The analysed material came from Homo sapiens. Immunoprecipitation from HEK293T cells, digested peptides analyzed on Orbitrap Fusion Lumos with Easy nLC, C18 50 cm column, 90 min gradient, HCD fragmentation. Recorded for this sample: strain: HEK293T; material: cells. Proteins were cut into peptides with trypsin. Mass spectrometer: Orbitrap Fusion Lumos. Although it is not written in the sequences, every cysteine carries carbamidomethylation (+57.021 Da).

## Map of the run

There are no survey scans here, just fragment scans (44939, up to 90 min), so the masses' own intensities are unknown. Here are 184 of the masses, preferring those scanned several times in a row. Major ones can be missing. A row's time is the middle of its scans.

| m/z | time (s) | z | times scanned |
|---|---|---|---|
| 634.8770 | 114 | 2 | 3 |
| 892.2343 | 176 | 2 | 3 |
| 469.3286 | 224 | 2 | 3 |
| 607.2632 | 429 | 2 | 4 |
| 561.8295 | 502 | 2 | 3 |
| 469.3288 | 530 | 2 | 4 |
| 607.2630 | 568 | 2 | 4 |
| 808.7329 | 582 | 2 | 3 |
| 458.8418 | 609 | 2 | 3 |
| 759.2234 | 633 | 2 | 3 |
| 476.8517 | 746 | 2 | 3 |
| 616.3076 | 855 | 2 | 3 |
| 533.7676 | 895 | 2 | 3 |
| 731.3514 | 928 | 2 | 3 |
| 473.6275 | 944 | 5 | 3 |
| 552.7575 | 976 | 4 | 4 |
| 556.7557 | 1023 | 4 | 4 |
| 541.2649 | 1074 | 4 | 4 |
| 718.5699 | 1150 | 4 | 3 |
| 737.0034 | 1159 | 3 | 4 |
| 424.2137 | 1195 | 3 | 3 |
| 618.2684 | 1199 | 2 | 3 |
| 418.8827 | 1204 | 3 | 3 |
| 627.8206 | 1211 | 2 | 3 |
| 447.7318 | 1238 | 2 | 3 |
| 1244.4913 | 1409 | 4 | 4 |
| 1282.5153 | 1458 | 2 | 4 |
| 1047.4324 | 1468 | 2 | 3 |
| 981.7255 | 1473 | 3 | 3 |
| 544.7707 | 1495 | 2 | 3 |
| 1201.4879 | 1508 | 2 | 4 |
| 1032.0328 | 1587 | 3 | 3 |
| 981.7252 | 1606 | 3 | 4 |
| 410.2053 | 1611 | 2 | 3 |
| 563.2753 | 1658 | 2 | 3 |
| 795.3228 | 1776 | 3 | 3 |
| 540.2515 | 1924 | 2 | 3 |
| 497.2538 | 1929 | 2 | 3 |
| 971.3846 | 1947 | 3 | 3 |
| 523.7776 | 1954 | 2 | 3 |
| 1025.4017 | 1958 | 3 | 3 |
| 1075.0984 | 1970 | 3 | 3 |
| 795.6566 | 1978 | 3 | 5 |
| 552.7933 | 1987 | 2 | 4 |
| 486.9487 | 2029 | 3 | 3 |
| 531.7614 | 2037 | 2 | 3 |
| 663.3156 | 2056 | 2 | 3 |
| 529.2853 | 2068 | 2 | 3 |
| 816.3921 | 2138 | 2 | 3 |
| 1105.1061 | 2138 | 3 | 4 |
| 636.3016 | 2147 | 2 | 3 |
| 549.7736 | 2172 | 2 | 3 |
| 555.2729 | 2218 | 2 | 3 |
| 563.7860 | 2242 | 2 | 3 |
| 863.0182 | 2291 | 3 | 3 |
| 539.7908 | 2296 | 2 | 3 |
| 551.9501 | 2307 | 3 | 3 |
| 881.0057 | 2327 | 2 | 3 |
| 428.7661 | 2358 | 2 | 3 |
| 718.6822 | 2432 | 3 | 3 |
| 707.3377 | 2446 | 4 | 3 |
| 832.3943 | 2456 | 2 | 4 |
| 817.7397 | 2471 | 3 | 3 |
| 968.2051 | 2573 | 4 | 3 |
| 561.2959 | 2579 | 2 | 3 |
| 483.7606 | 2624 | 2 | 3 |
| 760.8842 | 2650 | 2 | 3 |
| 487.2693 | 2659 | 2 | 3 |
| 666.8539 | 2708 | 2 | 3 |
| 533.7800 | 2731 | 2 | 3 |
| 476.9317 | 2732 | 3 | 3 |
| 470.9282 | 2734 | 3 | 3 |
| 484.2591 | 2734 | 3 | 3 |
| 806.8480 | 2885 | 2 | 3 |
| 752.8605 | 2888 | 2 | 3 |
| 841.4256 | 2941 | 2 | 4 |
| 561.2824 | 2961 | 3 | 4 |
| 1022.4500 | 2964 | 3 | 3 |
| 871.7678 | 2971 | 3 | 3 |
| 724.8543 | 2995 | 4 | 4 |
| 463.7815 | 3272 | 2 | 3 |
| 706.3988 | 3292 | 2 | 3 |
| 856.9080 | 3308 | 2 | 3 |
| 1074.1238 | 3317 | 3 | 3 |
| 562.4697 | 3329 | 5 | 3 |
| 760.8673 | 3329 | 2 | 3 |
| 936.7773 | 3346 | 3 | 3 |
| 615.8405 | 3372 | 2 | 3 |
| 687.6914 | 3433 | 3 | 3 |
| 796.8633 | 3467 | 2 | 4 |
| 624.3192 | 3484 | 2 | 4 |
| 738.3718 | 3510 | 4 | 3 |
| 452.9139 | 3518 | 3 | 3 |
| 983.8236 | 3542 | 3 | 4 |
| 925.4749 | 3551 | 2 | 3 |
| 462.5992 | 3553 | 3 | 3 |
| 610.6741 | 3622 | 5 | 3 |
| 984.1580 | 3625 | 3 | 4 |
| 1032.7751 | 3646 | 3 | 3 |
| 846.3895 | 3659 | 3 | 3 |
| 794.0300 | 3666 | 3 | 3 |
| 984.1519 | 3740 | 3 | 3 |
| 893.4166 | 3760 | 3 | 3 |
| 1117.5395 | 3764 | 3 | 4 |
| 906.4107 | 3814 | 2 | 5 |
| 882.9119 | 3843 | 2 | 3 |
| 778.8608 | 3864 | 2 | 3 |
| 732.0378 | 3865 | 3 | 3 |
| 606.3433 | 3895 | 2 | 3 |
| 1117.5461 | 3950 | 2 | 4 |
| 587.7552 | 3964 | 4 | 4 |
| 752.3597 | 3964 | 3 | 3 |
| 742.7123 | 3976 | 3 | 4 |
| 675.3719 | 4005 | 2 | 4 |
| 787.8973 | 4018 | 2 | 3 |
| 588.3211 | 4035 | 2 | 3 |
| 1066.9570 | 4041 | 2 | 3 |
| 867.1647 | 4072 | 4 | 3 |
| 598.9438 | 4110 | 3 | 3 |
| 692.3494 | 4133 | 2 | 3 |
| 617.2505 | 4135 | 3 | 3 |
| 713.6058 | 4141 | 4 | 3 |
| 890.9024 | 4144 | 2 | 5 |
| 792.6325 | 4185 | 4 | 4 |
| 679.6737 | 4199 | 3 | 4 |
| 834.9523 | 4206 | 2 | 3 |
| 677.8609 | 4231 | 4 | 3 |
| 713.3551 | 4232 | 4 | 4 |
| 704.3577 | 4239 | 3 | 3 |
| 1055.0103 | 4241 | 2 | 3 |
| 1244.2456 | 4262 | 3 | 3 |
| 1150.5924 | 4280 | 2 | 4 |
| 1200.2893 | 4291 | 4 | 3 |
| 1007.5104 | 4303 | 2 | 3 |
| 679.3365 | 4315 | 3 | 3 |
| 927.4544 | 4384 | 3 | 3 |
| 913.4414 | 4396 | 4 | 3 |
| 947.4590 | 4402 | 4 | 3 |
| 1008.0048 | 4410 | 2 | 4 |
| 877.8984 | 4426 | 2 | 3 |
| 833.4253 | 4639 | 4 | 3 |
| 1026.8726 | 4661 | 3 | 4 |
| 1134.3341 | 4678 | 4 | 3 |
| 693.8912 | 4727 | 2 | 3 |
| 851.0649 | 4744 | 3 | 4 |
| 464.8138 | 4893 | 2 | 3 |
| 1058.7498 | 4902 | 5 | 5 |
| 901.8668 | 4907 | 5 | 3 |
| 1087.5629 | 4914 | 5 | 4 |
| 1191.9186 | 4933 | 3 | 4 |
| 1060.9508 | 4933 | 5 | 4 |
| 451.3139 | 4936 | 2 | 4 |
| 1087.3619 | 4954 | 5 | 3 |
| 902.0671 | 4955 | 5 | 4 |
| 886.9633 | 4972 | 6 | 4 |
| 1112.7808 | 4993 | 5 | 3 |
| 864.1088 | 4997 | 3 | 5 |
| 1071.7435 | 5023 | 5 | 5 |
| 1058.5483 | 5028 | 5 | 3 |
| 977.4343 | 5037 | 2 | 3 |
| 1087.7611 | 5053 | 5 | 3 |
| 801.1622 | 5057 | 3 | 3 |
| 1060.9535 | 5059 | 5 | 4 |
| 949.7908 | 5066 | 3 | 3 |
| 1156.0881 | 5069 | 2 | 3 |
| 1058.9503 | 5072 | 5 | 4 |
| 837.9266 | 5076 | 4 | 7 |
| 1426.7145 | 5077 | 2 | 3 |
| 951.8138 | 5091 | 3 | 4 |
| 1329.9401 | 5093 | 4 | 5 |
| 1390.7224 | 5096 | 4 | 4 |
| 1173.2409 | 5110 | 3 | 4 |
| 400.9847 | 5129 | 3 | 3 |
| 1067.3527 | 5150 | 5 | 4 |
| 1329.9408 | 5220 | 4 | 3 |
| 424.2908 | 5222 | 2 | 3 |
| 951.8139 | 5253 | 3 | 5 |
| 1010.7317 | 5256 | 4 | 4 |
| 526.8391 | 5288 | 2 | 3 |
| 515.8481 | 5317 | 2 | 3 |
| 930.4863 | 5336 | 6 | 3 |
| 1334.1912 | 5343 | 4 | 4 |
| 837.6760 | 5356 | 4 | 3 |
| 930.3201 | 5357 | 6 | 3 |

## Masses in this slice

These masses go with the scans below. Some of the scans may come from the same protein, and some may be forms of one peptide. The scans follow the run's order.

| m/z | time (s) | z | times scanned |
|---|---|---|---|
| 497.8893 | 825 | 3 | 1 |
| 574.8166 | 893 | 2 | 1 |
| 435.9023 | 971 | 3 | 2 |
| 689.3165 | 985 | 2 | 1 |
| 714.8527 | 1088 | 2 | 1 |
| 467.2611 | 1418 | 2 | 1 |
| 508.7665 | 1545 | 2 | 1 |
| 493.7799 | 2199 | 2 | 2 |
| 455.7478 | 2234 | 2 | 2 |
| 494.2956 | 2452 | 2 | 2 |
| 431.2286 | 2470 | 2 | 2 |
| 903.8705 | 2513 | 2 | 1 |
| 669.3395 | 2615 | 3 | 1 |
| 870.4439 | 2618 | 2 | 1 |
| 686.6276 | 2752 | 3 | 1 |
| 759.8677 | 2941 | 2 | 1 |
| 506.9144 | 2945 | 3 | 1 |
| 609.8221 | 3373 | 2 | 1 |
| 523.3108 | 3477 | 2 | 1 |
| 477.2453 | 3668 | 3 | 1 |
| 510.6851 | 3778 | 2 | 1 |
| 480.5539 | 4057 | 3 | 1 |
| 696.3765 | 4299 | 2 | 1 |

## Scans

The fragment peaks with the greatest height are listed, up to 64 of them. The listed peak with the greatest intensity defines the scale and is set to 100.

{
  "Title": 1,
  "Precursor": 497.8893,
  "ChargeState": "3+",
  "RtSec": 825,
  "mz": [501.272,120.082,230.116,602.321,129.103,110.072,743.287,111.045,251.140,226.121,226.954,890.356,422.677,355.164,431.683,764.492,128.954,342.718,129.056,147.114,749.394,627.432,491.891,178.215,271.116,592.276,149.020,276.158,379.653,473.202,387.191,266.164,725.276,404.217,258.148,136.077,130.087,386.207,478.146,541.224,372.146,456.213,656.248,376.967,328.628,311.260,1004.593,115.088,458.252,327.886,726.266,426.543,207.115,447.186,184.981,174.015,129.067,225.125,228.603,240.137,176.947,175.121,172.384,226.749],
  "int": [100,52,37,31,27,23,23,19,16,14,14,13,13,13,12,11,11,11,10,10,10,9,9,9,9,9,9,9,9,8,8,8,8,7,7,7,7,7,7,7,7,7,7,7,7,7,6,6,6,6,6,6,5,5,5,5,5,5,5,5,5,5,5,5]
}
Fragment annotation: {"y1 +K": 147.11, "y2 +E": 276.16, "y3 +Q": 404.22, "y4 +P": 501.27, "y4^2+": 251.14, "y5 +T": 602.32, "y6 +F": 749.39, "b2 +KH": 266.16, "b4 +CD": 541.22, "b4^2+": 271.12, "b5 +D": 656.25, "b5^2+": 328.63, "b6 +S": 743.29, "b6^2+": 372.15, "b7 +F": 890.36, "y1-H2O": 129.10, "y1-NH3": 130.09, "y2-H2O": 258.15, "y3-H2O": 386.21, "y3-NH3": 387.19, "b6-H2O": 725.28, "p-H2O^3+": 491.89, "internal PQ": 226.12, "internal PQE": 355.16, "internal TPQE": 456.21, "H immonium": 110.07, "F immonium": 120.08}
Potential peptides:
1) KHCDDSFTPQEK (confidence 99%)

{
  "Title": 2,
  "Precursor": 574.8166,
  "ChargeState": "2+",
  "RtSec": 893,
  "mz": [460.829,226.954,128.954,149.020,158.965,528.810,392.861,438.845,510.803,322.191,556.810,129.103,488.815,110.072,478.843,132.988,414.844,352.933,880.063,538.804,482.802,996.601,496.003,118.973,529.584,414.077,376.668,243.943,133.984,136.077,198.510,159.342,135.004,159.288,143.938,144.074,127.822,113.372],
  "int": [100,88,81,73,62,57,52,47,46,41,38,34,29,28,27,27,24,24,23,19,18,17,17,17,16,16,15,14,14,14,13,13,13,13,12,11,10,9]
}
Fragment annotation: {"y2 +FR": 322.19, "Y immonium": 136.08}
Potential peptides:
1) KKYPYFFR (confidence 60%)

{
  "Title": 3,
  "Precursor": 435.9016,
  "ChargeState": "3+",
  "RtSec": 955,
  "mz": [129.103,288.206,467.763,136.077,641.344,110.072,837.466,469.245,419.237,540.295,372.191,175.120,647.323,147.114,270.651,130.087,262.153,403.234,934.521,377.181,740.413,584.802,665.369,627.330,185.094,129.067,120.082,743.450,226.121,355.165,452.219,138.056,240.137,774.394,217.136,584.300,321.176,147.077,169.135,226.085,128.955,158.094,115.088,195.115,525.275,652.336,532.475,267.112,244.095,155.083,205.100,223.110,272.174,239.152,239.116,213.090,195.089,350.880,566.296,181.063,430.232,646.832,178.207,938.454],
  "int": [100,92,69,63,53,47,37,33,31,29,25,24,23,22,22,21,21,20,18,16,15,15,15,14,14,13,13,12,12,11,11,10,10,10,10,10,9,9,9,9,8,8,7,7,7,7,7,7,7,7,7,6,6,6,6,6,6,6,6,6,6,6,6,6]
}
Fragment annotation: {"y1 +R": 175.12, "y2 +L": 288.21, "y3 +D": 403.23, "y4 +H": 540.30, "y4^2+": 270.65, "y5 +T": 641.34, "y5^2+": 321.18, "y6 +V": 740.41, "y7 +P": 837.47, "y7^2+": 419.24, "y8 +P": 934.52, "y8^2+": 467.76, "y9^2+ +D": 525.28, "b3 +KQD": 372.19, "b4 +P": 469.25, "b5 +P": 566.30, "b6 +V": 665.37, "y1-NH3": 158.09, "b2-H2O": 239.15, "b2-NH3": 240.14, "b2-H2O^2+": 120.08, "b3-NH3": 355.17, "b4-NH3": 452.22, "b4-H2O^2+": 226.12, "p-NH3^3+": 430.23, "internal DP-CO": 185.09, "internal PP": 195.12, "internal DP": 213.09, "internal TH": 239.12, "internal QD": 244.10, "internal PPVTHD": 647.32, "H immonium": 110.07}
Potential peptides:
1) KQDPPVTHDLR (confidence 99%)

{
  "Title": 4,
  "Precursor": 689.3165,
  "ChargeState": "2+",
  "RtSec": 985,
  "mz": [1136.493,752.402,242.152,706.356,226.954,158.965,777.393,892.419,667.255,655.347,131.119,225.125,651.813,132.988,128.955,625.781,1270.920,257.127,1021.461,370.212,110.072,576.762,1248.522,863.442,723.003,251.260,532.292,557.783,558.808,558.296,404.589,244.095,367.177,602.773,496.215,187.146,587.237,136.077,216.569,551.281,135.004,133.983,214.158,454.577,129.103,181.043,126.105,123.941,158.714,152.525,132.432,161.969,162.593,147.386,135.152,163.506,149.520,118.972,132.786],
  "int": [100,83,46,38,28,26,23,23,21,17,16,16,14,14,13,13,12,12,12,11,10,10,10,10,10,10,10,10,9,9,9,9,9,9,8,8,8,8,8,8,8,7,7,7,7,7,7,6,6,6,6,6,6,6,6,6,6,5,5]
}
Fragment annotation: {"y4": 532.29, "y6 +SS": 706.36, "y7 +A": 777.39, "y8 +D": 892.42, "y9 +E": 1021.46, "y10 +D": 1136.49, "b2 +LQ": 242.15, "b2-NH3": 225.13, "a2": 214.16}
Potential peptides:
1) LQDEDASSTQQR (confidence 99%)

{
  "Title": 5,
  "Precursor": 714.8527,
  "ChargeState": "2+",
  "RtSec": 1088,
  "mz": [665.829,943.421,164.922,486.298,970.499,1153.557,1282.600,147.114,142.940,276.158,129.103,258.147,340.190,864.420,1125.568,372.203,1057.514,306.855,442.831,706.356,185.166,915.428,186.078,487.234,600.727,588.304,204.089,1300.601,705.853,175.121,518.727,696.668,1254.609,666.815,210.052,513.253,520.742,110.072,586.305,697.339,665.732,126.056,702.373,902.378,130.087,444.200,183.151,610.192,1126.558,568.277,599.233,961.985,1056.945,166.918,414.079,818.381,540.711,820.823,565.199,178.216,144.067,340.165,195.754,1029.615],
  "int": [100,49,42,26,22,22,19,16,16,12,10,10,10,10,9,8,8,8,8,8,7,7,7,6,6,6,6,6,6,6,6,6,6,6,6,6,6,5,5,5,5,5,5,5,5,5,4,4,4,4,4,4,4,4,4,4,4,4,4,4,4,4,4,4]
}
Fragment annotation: {"y1 +K": 147.11, "y2 +E": 276.16, "y4 +PL": 486.30, "y6 +SE": 702.37, "y9 +PEE": 1057.51, "b3 +SQR": 372.20, "b8": 943.42, "b9^2+ +P": 520.74, "b10 +L": 1153.56, "b11 +E": 1282.60, "y1-H2O": 129.10, "y1-NH3": 130.09, "y2-H2O": 258.15, "b10-H2O^2+": 568.28, "a8": 915.43, "a10": 1125.57, "a11": 1254.61, "p-H2O^2+": 705.85, "internal EPL": 340.19, "p-H2O^2+ M+1": 706.36}
Potential peptides:
1) SQRPEESEPLEK (confidence 99%)

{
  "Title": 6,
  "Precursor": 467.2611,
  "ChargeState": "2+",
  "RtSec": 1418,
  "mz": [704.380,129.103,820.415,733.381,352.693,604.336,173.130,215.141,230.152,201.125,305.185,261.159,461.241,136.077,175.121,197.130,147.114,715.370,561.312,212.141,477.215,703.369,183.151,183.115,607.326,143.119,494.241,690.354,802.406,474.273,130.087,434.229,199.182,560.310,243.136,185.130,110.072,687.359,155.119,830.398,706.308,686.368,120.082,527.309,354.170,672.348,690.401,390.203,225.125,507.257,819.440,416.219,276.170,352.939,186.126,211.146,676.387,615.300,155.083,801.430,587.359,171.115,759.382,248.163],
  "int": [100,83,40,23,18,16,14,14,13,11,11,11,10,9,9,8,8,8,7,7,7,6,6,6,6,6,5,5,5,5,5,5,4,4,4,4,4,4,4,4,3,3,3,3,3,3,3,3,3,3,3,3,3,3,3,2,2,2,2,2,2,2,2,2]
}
Fragment annotation: {"y1 +K": 147.11, "y2 +T": 248.16, "y3 +G": 305.19, "y4 +E": 434.23, "b2 +KG": 186.13, "b6": 686.37, "y1-H2O": 129.10, "y1-NH3": 130.09, "y2-H2O": 230.15, "y4-H2O": 416.22}
Potential peptides:
1) KGWKEGTK (confidence 90%)
Probably co-isolated: ELEVAEGGK (2+), giving b2 243.14, y3 261.16, y4 390.20, y5 461.24, y6 560.31

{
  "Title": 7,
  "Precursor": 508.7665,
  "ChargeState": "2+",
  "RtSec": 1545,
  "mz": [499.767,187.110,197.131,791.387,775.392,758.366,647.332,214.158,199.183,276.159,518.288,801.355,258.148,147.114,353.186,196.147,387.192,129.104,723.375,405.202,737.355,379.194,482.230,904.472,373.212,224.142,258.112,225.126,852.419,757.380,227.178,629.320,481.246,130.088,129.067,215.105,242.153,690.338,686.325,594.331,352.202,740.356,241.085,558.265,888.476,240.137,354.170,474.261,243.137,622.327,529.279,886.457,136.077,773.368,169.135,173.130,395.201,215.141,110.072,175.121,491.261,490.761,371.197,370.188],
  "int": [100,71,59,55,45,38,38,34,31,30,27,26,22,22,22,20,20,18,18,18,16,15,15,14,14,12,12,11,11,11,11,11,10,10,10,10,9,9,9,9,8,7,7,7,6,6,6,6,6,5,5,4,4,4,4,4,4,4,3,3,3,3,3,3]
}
Fragment annotation: {"y1 +K": 147.11, "y2 +E": 276.16, "y3 +E": 405.20, "y6 +EKE": 791.39, "b4^2+": 242.15, "b6^2+ +EE": 371.20, "y1-H2O": 129.10, "y1-NH3": 130.09, "y2-H2O": 258.15, "y3-H2O": 387.19, "b5-H2O": 594.33, "b6-H2O": 723.38, "b7-H2O": 852.42, "p-H2O^2+": 499.77}
Potential peptides:
1) KPEKEEEK (confidence 90%)
2) QLEEDIAAK (confidence 10%)
The evidence is split between these peptides.
Probably co-isolated: DVDGAYM(ox)TK (2+), giving b2 215.11, y3 395.20, y4 558.27, y6 686.33, y7 801.36

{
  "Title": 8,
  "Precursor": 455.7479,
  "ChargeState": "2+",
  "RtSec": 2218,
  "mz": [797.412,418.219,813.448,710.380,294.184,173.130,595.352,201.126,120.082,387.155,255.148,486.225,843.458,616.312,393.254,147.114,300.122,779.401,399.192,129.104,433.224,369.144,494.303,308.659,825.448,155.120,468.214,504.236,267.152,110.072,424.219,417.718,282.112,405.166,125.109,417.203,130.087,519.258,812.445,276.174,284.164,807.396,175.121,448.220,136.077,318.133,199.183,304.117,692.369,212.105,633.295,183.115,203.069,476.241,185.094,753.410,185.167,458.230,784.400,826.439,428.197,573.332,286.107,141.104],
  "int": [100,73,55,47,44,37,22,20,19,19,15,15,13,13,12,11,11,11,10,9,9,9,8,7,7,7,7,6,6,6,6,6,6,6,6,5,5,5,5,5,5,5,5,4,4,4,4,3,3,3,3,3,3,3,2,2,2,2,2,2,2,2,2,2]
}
Fragment annotation: {"y1 +K": 147.11, "y4 +LFS": 494.30, "y6 +SE": 710.38, "y7 +S": 797.41, "b2 +IS": 201.13, "b4 +SE": 417.20, "y1-H2O": 129.10, "y1-NH3": 130.09, "y6-H2O": 692.37, "y7-H2O": 779.40, "b2-H2O": 183.12, "b4-H2O": 399.19, "a2": 173.13, "internal SSE-H2O": 286.11, "internal SSE": 304.12, "F immonium": 120.08}
Potential peptides:
1) ISSELFSK (confidence 85%)

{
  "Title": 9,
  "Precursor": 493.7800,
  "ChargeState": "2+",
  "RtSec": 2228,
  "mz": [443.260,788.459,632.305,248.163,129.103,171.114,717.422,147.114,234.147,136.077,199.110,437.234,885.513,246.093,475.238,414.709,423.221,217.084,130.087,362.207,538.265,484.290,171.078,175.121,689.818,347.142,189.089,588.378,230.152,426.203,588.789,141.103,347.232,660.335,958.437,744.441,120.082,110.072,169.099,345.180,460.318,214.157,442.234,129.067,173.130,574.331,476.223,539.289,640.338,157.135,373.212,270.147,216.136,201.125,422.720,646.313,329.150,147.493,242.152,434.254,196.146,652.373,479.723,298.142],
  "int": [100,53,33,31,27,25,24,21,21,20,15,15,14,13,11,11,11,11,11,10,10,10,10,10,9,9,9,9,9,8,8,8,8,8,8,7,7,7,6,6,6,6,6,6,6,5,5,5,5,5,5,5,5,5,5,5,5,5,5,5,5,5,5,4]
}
Fragment annotation: {"y1 +K": 147.11, "y2 +S": 234.15, "y3 +L": 347.23, "y4 +L": 460.32, "y5 +Q": 588.38, "y6 +E": 717.42, "y7 +A": 788.46, "y8 +P": 885.51, "y8^2+": 443.26, "b2 +TP": 199.11, "b3 +A": 270.15, "b6 +EQL": 640.34, "y1-H2O": 129.10, "y1-NH3": 130.09, "y2-H2O": 216.14, "y8-H2O^2+": 434.25, "a2": 171.11, "a3": 242.15, "internal PA-CO": 141.10, "internal PA": 169.10, "internal LS-CO": 173.13, "internal LS": 201.13, "internal PAE": 298.14, "internal AEQ": 329.15, "internal PAEQ": 426.20, "internal AEQL": 442.23, "internal PAEQL": 539.29, "internal PAEQLL": 652.37}
Potential peptides:
1) TPAEQLLSK (confidence 99%)

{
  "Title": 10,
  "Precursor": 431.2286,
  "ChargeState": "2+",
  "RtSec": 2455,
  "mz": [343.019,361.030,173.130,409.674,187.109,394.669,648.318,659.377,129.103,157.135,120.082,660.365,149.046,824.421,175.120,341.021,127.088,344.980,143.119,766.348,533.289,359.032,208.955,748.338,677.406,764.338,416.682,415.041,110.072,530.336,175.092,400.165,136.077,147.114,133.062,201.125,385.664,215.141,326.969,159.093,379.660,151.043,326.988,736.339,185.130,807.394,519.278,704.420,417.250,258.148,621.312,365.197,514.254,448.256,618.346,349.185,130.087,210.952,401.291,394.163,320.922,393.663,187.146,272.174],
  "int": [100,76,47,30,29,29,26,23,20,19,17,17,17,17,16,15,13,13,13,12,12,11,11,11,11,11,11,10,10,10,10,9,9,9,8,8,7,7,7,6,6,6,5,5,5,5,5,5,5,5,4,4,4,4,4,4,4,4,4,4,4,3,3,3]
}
Fragment annotation: {"y1 +R": 175.12, "y3 +IL": 401.29, "y4 +E": 530.34, "y5 +E": 659.38, "a2": 175.09}
Potential peptides:
1) AMEEILR (confidence 90%)

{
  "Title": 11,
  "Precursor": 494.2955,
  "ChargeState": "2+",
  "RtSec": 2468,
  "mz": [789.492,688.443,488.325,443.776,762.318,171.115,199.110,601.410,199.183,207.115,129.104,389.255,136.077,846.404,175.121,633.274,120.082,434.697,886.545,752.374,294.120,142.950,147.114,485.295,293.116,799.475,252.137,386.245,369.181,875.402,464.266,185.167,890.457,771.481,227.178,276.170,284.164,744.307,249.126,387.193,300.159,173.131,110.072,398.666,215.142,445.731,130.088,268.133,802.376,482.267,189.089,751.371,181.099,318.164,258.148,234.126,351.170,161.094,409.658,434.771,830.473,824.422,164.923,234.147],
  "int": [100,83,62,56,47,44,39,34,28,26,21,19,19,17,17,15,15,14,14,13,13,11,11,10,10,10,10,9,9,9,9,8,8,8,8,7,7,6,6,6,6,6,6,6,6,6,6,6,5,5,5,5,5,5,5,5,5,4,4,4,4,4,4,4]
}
Fragment annotation: {"y1 +K": 147.11, "y4 +GGK": 389.26, "y5 +V": 488.33, "y6 +L": 601.41, "b2 +KE": 258.15, "b3 +E": 387.19, "y1-H2O": 129.10, "y1-NH3": 130.09, "b3-H2O": 369.18, "b4-H2O": 482.27, "p-H2O^2+": 485.30}
Potential peptides:
1) KEELVGGKK (confidence 85%)

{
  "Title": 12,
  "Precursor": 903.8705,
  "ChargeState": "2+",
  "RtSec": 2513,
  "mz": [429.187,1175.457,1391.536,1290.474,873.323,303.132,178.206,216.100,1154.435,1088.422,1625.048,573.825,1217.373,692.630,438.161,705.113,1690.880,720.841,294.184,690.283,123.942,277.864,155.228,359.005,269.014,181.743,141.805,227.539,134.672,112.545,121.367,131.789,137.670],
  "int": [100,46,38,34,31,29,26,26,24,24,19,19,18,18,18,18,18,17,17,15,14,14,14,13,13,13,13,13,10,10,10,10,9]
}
Fragment annotation: {"y2 +FK": 294.18, "y9": 1088.42, "y10 +S": 1175.46, "y11 +D": 1290.47, "y12 +T": 1391.54, "b2 +TN": 216.10, "b3 +S": 303.13}
Potential peptides:
1) TNSLTDSTCDDSSEFK (confidence 90%)

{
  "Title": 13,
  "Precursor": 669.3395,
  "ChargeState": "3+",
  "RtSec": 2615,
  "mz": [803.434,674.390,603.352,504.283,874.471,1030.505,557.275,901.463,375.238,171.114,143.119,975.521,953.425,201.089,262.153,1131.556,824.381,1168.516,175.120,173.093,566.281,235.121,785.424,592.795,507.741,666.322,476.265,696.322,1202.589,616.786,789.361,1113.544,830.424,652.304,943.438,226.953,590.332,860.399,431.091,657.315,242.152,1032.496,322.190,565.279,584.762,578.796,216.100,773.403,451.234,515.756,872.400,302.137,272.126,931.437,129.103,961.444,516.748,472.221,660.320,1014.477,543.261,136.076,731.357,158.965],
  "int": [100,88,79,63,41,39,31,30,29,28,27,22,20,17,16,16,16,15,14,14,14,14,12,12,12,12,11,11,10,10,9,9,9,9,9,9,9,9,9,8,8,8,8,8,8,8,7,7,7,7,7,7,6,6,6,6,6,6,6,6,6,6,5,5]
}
Fragment annotation: {"y1 +R": 175.12, "y2 +S": 262.15, "y9": 1032.50, "y9^2+": 516.75, "y11^2+ +Q(deam)A": 616.79, "y14^2+ +KGC": 789.36, "y9-H2O": 1014.48, "y9-H2O^2+": 507.74, "b10-H2O^2+": 543.26, "b11-H2O^2+": 578.80}
Potential peptides:
1) TLITKGCQ(deam)AEADRAEVSR (confidence 40%)

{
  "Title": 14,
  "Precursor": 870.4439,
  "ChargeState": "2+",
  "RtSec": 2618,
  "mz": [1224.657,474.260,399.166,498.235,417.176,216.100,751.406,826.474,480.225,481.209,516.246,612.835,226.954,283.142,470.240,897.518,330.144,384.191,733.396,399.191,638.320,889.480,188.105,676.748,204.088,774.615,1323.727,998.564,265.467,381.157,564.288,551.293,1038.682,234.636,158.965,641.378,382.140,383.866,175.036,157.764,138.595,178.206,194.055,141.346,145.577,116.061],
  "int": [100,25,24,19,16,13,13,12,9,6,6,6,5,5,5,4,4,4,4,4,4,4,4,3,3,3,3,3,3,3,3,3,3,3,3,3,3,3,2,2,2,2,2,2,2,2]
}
Fragment annotation: {"y4": 474.26, "y8": 826.47, "y9 +A": 897.52, "y10 +T": 998.56, "y12 +PE": 1224.66, "y12^2+": 612.84, "y13 +V": 1323.73, "b2 +NT": 216.10, "b3 +N": 330.14, "b4 +S": 417.18, "b5 +V": 516.25, "b4-H2O": 399.17, "b5-H2O": 498.24, "a2": 188.11, "internal PETA": 399.19}
Potential peptides:
1) NTNSVPETAPAAIPETK (confidence 99%)

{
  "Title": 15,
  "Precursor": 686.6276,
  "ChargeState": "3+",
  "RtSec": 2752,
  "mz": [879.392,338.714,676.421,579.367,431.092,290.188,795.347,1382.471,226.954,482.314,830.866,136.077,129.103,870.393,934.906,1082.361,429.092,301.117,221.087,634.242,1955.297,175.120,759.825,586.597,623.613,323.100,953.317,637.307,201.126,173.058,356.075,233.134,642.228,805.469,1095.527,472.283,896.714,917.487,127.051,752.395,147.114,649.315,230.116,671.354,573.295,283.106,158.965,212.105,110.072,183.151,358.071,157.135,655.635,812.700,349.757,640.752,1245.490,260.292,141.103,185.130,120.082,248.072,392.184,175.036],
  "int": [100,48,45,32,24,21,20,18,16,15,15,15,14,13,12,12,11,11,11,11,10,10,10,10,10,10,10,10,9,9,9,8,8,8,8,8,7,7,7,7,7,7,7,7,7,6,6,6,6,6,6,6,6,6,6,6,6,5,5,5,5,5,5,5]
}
Fragment annotation: {"y1 +R": 175.12, "y4 +PLP": 482.31, "y5 +P": 579.37, "y5^2+": 290.19, "y6 +P": 676.42, "y6^2+": 338.71, "y7 +E": 805.47, "y14^2+": 759.83, "y15^2+ +A": 795.35, "y16^2+ +A": 830.87, "y17^2+ +P": 879.39, "y17^3+": 586.60, "b2 +GD": 173.06, "b3 +Q": 301.12, "b14": 1382.47, "y17-H2O^2+": 870.39, "y18-NH3^2+": 934.91, "b3-H2O": 283.11, "internal AAS-H2O": 212.11, "internal AAS": 230.12}
Potential peptides:
1) GDQPAASGDSDDDEPPPLPR with a sodium ion in place of a proton (+21.982 Da); the site is not settled (confidence 90%)

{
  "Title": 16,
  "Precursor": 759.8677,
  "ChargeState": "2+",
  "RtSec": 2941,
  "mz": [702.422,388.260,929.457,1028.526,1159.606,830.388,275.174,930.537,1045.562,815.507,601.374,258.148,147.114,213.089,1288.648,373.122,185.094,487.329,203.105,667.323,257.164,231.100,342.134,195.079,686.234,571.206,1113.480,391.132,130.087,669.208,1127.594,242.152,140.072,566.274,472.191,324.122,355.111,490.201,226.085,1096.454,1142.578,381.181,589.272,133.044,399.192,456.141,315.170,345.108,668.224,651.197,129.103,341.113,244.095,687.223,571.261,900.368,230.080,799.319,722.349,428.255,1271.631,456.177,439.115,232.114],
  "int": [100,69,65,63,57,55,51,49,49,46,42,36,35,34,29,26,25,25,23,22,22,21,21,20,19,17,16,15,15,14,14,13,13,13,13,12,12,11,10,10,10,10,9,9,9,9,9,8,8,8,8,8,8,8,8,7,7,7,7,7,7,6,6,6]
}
Fragment annotation: {"y1 +K": 147.11, "y2 +Q": 275.17, "y3 +I": 388.26, "y4 +V": 487.33, "y5 +N": 601.37, "y6 +T": 702.42, "y7 +L": 815.51, "y8 +D": 930.54, "y9 +D": 1045.56, "y10 +N": 1159.61, "y11 +E": 1288.65, "b2 +ET": 231.10, "y1-H2O": 129.10, "y1-NH3": 130.09, "y2-H2O": 257.16, "y2-NH3": 258.15, "y10-NH3": 1142.58, "y11-NH3": 1271.63, "b2-H2O": 213.09, "b3-H2O": 342.13, "b4-H2O": 456.18, "b5-H2O": 571.21, "b6-H2O": 686.23, "b6-NH3": 687.22, "b7-H2O": 799.32, "b8-H2O": 900.37, "b10-H2O": 1113.48, "a2": 203.11, "internal EN-H2O": 226.09, "internal ND": 230.08, "internal IQ": 242.15, "internal EN": 244.10, "internal TNV": 315.17, "internal NDD": 345.11, "internal LTNV": 428.26}
Potential peptides:
1) ETENDDLTNVIQK (confidence 99%)
Probably co-isolated: ETCVVVYTGYGNR (2+), giving b3 391.13, b4 490.20, y5 566.27, b5 589.27, y6 667.32, y7 830.39, y8 929.46, y9 1028.53, y10 1127.59

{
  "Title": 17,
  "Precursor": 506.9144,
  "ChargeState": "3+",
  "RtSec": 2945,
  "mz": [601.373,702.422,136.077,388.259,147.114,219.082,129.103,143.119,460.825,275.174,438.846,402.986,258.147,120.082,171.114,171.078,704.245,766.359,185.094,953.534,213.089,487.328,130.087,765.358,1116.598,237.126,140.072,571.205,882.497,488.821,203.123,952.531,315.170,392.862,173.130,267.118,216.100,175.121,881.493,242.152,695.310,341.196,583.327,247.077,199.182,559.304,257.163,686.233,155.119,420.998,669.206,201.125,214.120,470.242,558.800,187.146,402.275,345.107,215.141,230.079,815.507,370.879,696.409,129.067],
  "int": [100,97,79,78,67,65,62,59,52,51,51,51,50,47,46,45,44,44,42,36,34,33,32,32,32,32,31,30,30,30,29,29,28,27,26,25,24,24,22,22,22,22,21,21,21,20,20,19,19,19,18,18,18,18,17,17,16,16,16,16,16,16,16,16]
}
Same neutral mass as scan 16, in a different charge state and at about the same time. The peaks in common include that scan's y1, y2, y3, y4, y5, y6 and y7.
Fragment annotation: {"y1 +K": 147.11, "y2 +Q": 275.17, "y3 +I": 388.26, "y4 +V": 487.33, "y5 +N": 601.37, "y6 +T": 702.42, "y7 +L": 815.51, "b6": 704.25, "y1-H2O": 129.10, "y1-NH3": 130.09, "y2-H2O": 257.16, "y2-NH3": 258.15, "b2-H2O": 213.09, "b5-H2O": 571.21, "b6-H2O": 686.23, "internal TNV": 315.17, "internal NDD": 345.11}
Potential peptides:
1) ETENDDLTNVIQK (confidence 99%)

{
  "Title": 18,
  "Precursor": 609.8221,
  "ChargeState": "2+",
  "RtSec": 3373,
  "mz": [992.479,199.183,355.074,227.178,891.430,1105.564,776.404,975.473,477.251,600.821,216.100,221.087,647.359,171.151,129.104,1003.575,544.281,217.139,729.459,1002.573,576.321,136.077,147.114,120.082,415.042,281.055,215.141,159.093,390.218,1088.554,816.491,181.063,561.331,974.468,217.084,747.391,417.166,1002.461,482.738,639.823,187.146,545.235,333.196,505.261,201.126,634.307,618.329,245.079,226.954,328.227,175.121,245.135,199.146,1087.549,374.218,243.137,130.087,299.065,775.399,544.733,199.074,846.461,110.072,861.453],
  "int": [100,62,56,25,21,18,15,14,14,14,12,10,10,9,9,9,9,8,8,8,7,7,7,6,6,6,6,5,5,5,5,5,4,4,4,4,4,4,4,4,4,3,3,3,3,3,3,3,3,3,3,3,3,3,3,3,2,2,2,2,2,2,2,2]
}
Fragment annotation: {"y1 +K": 147.11, "y2 +W": 333.20, "y3 +G": 390.22, "y4 +S": 477.25, "y5 +V": 576.32, "y6 +A": 647.36, "y7 +E": 776.40, "y8 +D": 891.43, "y9 +T": 992.48, "y10 +L": 1105.56, "b2 +IL": 227.18, "b3 +T": 328.23, "y1-H2O": 129.10, "y1-NH3": 130.09, "y9-H2O": 974.47, "y10-H2O": 1087.55, "y10-H2O^2+": 544.28, "a2": 199.18, "p-H2O^2+": 600.82, "internal LT-CO": 187.15, "internal TD-H2O": 199.07, "internal LT": 215.14, "internal TD": 217.08, "internal DE": 245.08, "internal TDEA": 417.17, "W immonium": 159.09}
Potential peptides:
1) ILTDEAVSGWK (confidence 99%)

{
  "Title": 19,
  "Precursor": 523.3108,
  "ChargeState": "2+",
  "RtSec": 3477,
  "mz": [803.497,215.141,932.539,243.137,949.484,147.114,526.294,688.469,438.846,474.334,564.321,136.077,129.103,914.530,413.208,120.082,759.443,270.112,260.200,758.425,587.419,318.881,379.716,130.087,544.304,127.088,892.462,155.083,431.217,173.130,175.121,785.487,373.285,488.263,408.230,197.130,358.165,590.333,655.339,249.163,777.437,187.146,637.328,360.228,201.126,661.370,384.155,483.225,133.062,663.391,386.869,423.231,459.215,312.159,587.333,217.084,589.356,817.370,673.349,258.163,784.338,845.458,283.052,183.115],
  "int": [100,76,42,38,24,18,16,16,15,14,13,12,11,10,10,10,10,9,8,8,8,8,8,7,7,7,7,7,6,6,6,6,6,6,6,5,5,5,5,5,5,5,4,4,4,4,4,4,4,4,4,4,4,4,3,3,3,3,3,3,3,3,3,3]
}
Fragment annotation: {"y1 +K": 147.11, "y2 +I": 260.20, "y3 +L": 373.29, "y4 +T": 474.33, "y5 +I": 587.42, "y6 +T": 688.47, "y7 +D": 803.50, "y8 +E": 932.54, "b2 +LE": 243.14, "b3 +D": 358.17, "b4 +T": 459.22, "b6 +IT": 673.35, "y1-H2O": 129.10, "y1-NH3": 130.09, "y7-H2O": 785.49, "y8-H2O": 914.53, "b6-H2O": 655.34, "a2": 215.14, "a4": 431.22, "internal DT": 217.08}
Potential peptides:
1) LEDTITLIK (confidence 99%)

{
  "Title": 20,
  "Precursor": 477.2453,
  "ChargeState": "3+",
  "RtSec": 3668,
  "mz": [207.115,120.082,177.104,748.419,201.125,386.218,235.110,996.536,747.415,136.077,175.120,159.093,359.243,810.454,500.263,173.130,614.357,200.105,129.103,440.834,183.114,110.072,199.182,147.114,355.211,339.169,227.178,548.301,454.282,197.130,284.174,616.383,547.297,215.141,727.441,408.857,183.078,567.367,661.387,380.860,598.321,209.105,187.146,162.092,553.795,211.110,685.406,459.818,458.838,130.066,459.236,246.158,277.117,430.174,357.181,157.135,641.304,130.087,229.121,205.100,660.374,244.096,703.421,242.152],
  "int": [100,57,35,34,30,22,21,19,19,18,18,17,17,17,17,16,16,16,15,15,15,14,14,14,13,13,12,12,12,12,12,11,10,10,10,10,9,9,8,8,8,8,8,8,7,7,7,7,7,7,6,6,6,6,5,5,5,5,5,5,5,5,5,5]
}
Fragment annotation: {"y1 +K": 147.11, "y2 +H": 284.17, "y3 +A": 355.21, "y4 +V": 454.28, "y5 +L": 567.37, "y7 +DQ": 810.45, "y8 +W": 996.54, "y10^2+ +AQ": 598.32, "b2 +SF": 235.11, "y1-H2O": 129.10, "y1-NH3": 130.09, "y9-H2O^2+": 553.80, "a2": 207.12, "internal DQL": 357.18, "internal QWD": 430.17, "H immonium": 110.07, "F immonium": 120.08, "W immonium": 159.09}
Potential peptides:
1) SFAQWDQLVAHK (confidence 99%)

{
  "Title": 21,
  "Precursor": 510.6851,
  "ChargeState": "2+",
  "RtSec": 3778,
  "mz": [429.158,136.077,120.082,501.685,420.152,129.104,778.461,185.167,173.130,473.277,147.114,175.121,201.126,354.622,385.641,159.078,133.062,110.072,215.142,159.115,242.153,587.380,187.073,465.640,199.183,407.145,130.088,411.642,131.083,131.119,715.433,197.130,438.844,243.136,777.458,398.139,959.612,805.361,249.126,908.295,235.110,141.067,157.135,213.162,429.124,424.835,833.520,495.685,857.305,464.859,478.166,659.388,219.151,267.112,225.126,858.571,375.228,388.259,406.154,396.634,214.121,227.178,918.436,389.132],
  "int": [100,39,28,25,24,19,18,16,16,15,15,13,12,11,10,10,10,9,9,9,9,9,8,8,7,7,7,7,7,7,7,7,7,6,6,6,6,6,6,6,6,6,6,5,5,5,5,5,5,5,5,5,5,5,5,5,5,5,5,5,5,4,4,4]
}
Fragment annotation: none made
Potential peptides: none found

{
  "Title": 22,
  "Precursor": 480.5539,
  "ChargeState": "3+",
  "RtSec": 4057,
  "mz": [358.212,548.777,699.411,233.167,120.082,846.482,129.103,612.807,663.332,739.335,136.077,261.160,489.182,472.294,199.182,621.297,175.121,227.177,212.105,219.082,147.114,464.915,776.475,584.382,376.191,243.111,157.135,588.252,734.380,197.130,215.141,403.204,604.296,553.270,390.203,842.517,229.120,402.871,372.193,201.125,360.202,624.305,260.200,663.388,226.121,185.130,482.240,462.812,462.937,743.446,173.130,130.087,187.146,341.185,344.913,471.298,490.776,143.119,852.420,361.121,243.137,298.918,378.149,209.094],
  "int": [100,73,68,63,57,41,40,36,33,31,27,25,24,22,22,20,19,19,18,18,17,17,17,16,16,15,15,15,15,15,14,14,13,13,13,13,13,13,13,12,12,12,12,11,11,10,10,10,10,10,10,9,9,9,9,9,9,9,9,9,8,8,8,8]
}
Fragment annotation: {"y1 +K": 147.11, "y2 +N": 261.16, "y3 +E": 390.20, "y4 +Y": 553.27, "y5 +A": 624.31, "y6 +D": 739.34, "y7 +L": 852.42, "b3 +DMN": 361.12, "b4 +Q": 489.18, "b5 +V": 588.25, "y1-H2O": 129.10, "y1-NH3": 130.09, "y3-H2O": 372.19, "a2": 219.08, "Y immonium": 136.08}
Potential peptides:
1) DMNQVLDAYENK (confidence 99%)

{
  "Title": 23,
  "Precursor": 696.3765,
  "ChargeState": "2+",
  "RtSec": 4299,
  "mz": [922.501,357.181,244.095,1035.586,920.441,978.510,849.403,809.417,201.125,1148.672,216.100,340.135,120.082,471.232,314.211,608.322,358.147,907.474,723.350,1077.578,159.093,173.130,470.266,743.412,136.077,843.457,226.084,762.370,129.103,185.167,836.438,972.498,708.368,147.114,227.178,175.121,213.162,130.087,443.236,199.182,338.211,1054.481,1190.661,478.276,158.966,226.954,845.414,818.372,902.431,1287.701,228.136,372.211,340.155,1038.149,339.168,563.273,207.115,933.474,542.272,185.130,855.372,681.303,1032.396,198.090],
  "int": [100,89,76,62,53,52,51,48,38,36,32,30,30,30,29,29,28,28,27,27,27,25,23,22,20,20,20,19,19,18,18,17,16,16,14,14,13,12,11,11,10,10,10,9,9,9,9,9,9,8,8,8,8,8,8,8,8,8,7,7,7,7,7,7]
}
Fragment annotation: {"y1 +K": 147.11, "y4 +SIM": 478.28, "y6 +TE": 708.37, "y7 +T": 809.42, "y8 +L": 922.50, "y9 +I": 1035.59, "y10 +L": 1148.67, "b2 +NE": 244.10, "b3 +L": 357.18, "b4 +I": 470.27, "y1-H2O": 129.10, "y1-NH3": 130.09, "b2-H2O": 226.08, "b3-H2O": 339.17, "b3-NH3": 340.16, "a2": 216.10}
Potential peptides:
1) NELILTTESIMK (confidence 99%)

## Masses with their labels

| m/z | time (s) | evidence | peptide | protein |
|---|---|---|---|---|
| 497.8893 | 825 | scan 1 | KHCDDSFTPQEK | CPOX |
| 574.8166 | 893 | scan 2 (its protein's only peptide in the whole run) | KKYPYFFR (uncertain) | GABBR2, if the peptide is right (rests on one peptide) |
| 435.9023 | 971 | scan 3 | KQDPPVTHDLR | DNAJB1 |
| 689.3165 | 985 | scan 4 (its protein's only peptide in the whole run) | LQDEDASSTQQR | R3HDM1 (rests on one peptide) |
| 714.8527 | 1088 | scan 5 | SQRPEESEPLEK | NT5DC1 |
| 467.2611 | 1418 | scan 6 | KGWKEGTK | DNAJB1 (or a close relative) |
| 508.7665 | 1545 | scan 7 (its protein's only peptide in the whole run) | KPEKEEEK | ZNF318 (rests on one peptide) |
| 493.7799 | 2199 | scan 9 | TPAEQLLSK | PRPF40A |
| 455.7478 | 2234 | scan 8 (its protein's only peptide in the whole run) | ISSELFSK | SYCP2L (rests on one peptide) |
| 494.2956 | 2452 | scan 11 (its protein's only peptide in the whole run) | KEELVGGKK | MAP3K10 (rests on one peptide) |
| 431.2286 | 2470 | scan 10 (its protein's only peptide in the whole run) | AMEEILR | RABGAP1L (rests on one peptide) |
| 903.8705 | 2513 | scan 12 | TNSLTDSTCDDSSEFK | MYCBP2 |
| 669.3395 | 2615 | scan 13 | TLITKGCQ(deam)AEADRAEVSR (only a guess) | RRP12, if the peptide is right |
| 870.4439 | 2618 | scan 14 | NTNSVPETAPAAIPETK | ADAR |
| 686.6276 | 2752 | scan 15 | GDQPAASGDSDDDEPPPLPR with a sodium ion in place of a proton (+21.982 Da) (unlocalised) | PGRMC1 |
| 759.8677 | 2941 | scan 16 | ETENDDLTNVIQK | IPO7 |
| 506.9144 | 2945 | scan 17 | ETENDDLTNVIQK | IPO7 |
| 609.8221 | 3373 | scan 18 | ILTDEAVSGWK | USP9X |
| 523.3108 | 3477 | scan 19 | LEDTITLIK | PRMT3 |
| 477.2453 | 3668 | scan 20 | SFAQWDQLVAHK | REPIN1 |
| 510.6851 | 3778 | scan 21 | unknown | - |
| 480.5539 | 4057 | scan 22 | DMNQVLDAYENK | WARS1 |
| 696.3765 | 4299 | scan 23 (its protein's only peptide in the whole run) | NELILTTESIMK | POLR3A (rests on one peptide) |

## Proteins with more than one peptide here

- Scans 3 and 6: 2 peptides of DnaJ homolog subfamily B member 1 (DNAJB1, P25685). These scans cover residues 159-169 and 210-217 of its 340 residues. 1 of the peptides could also come from a close relative.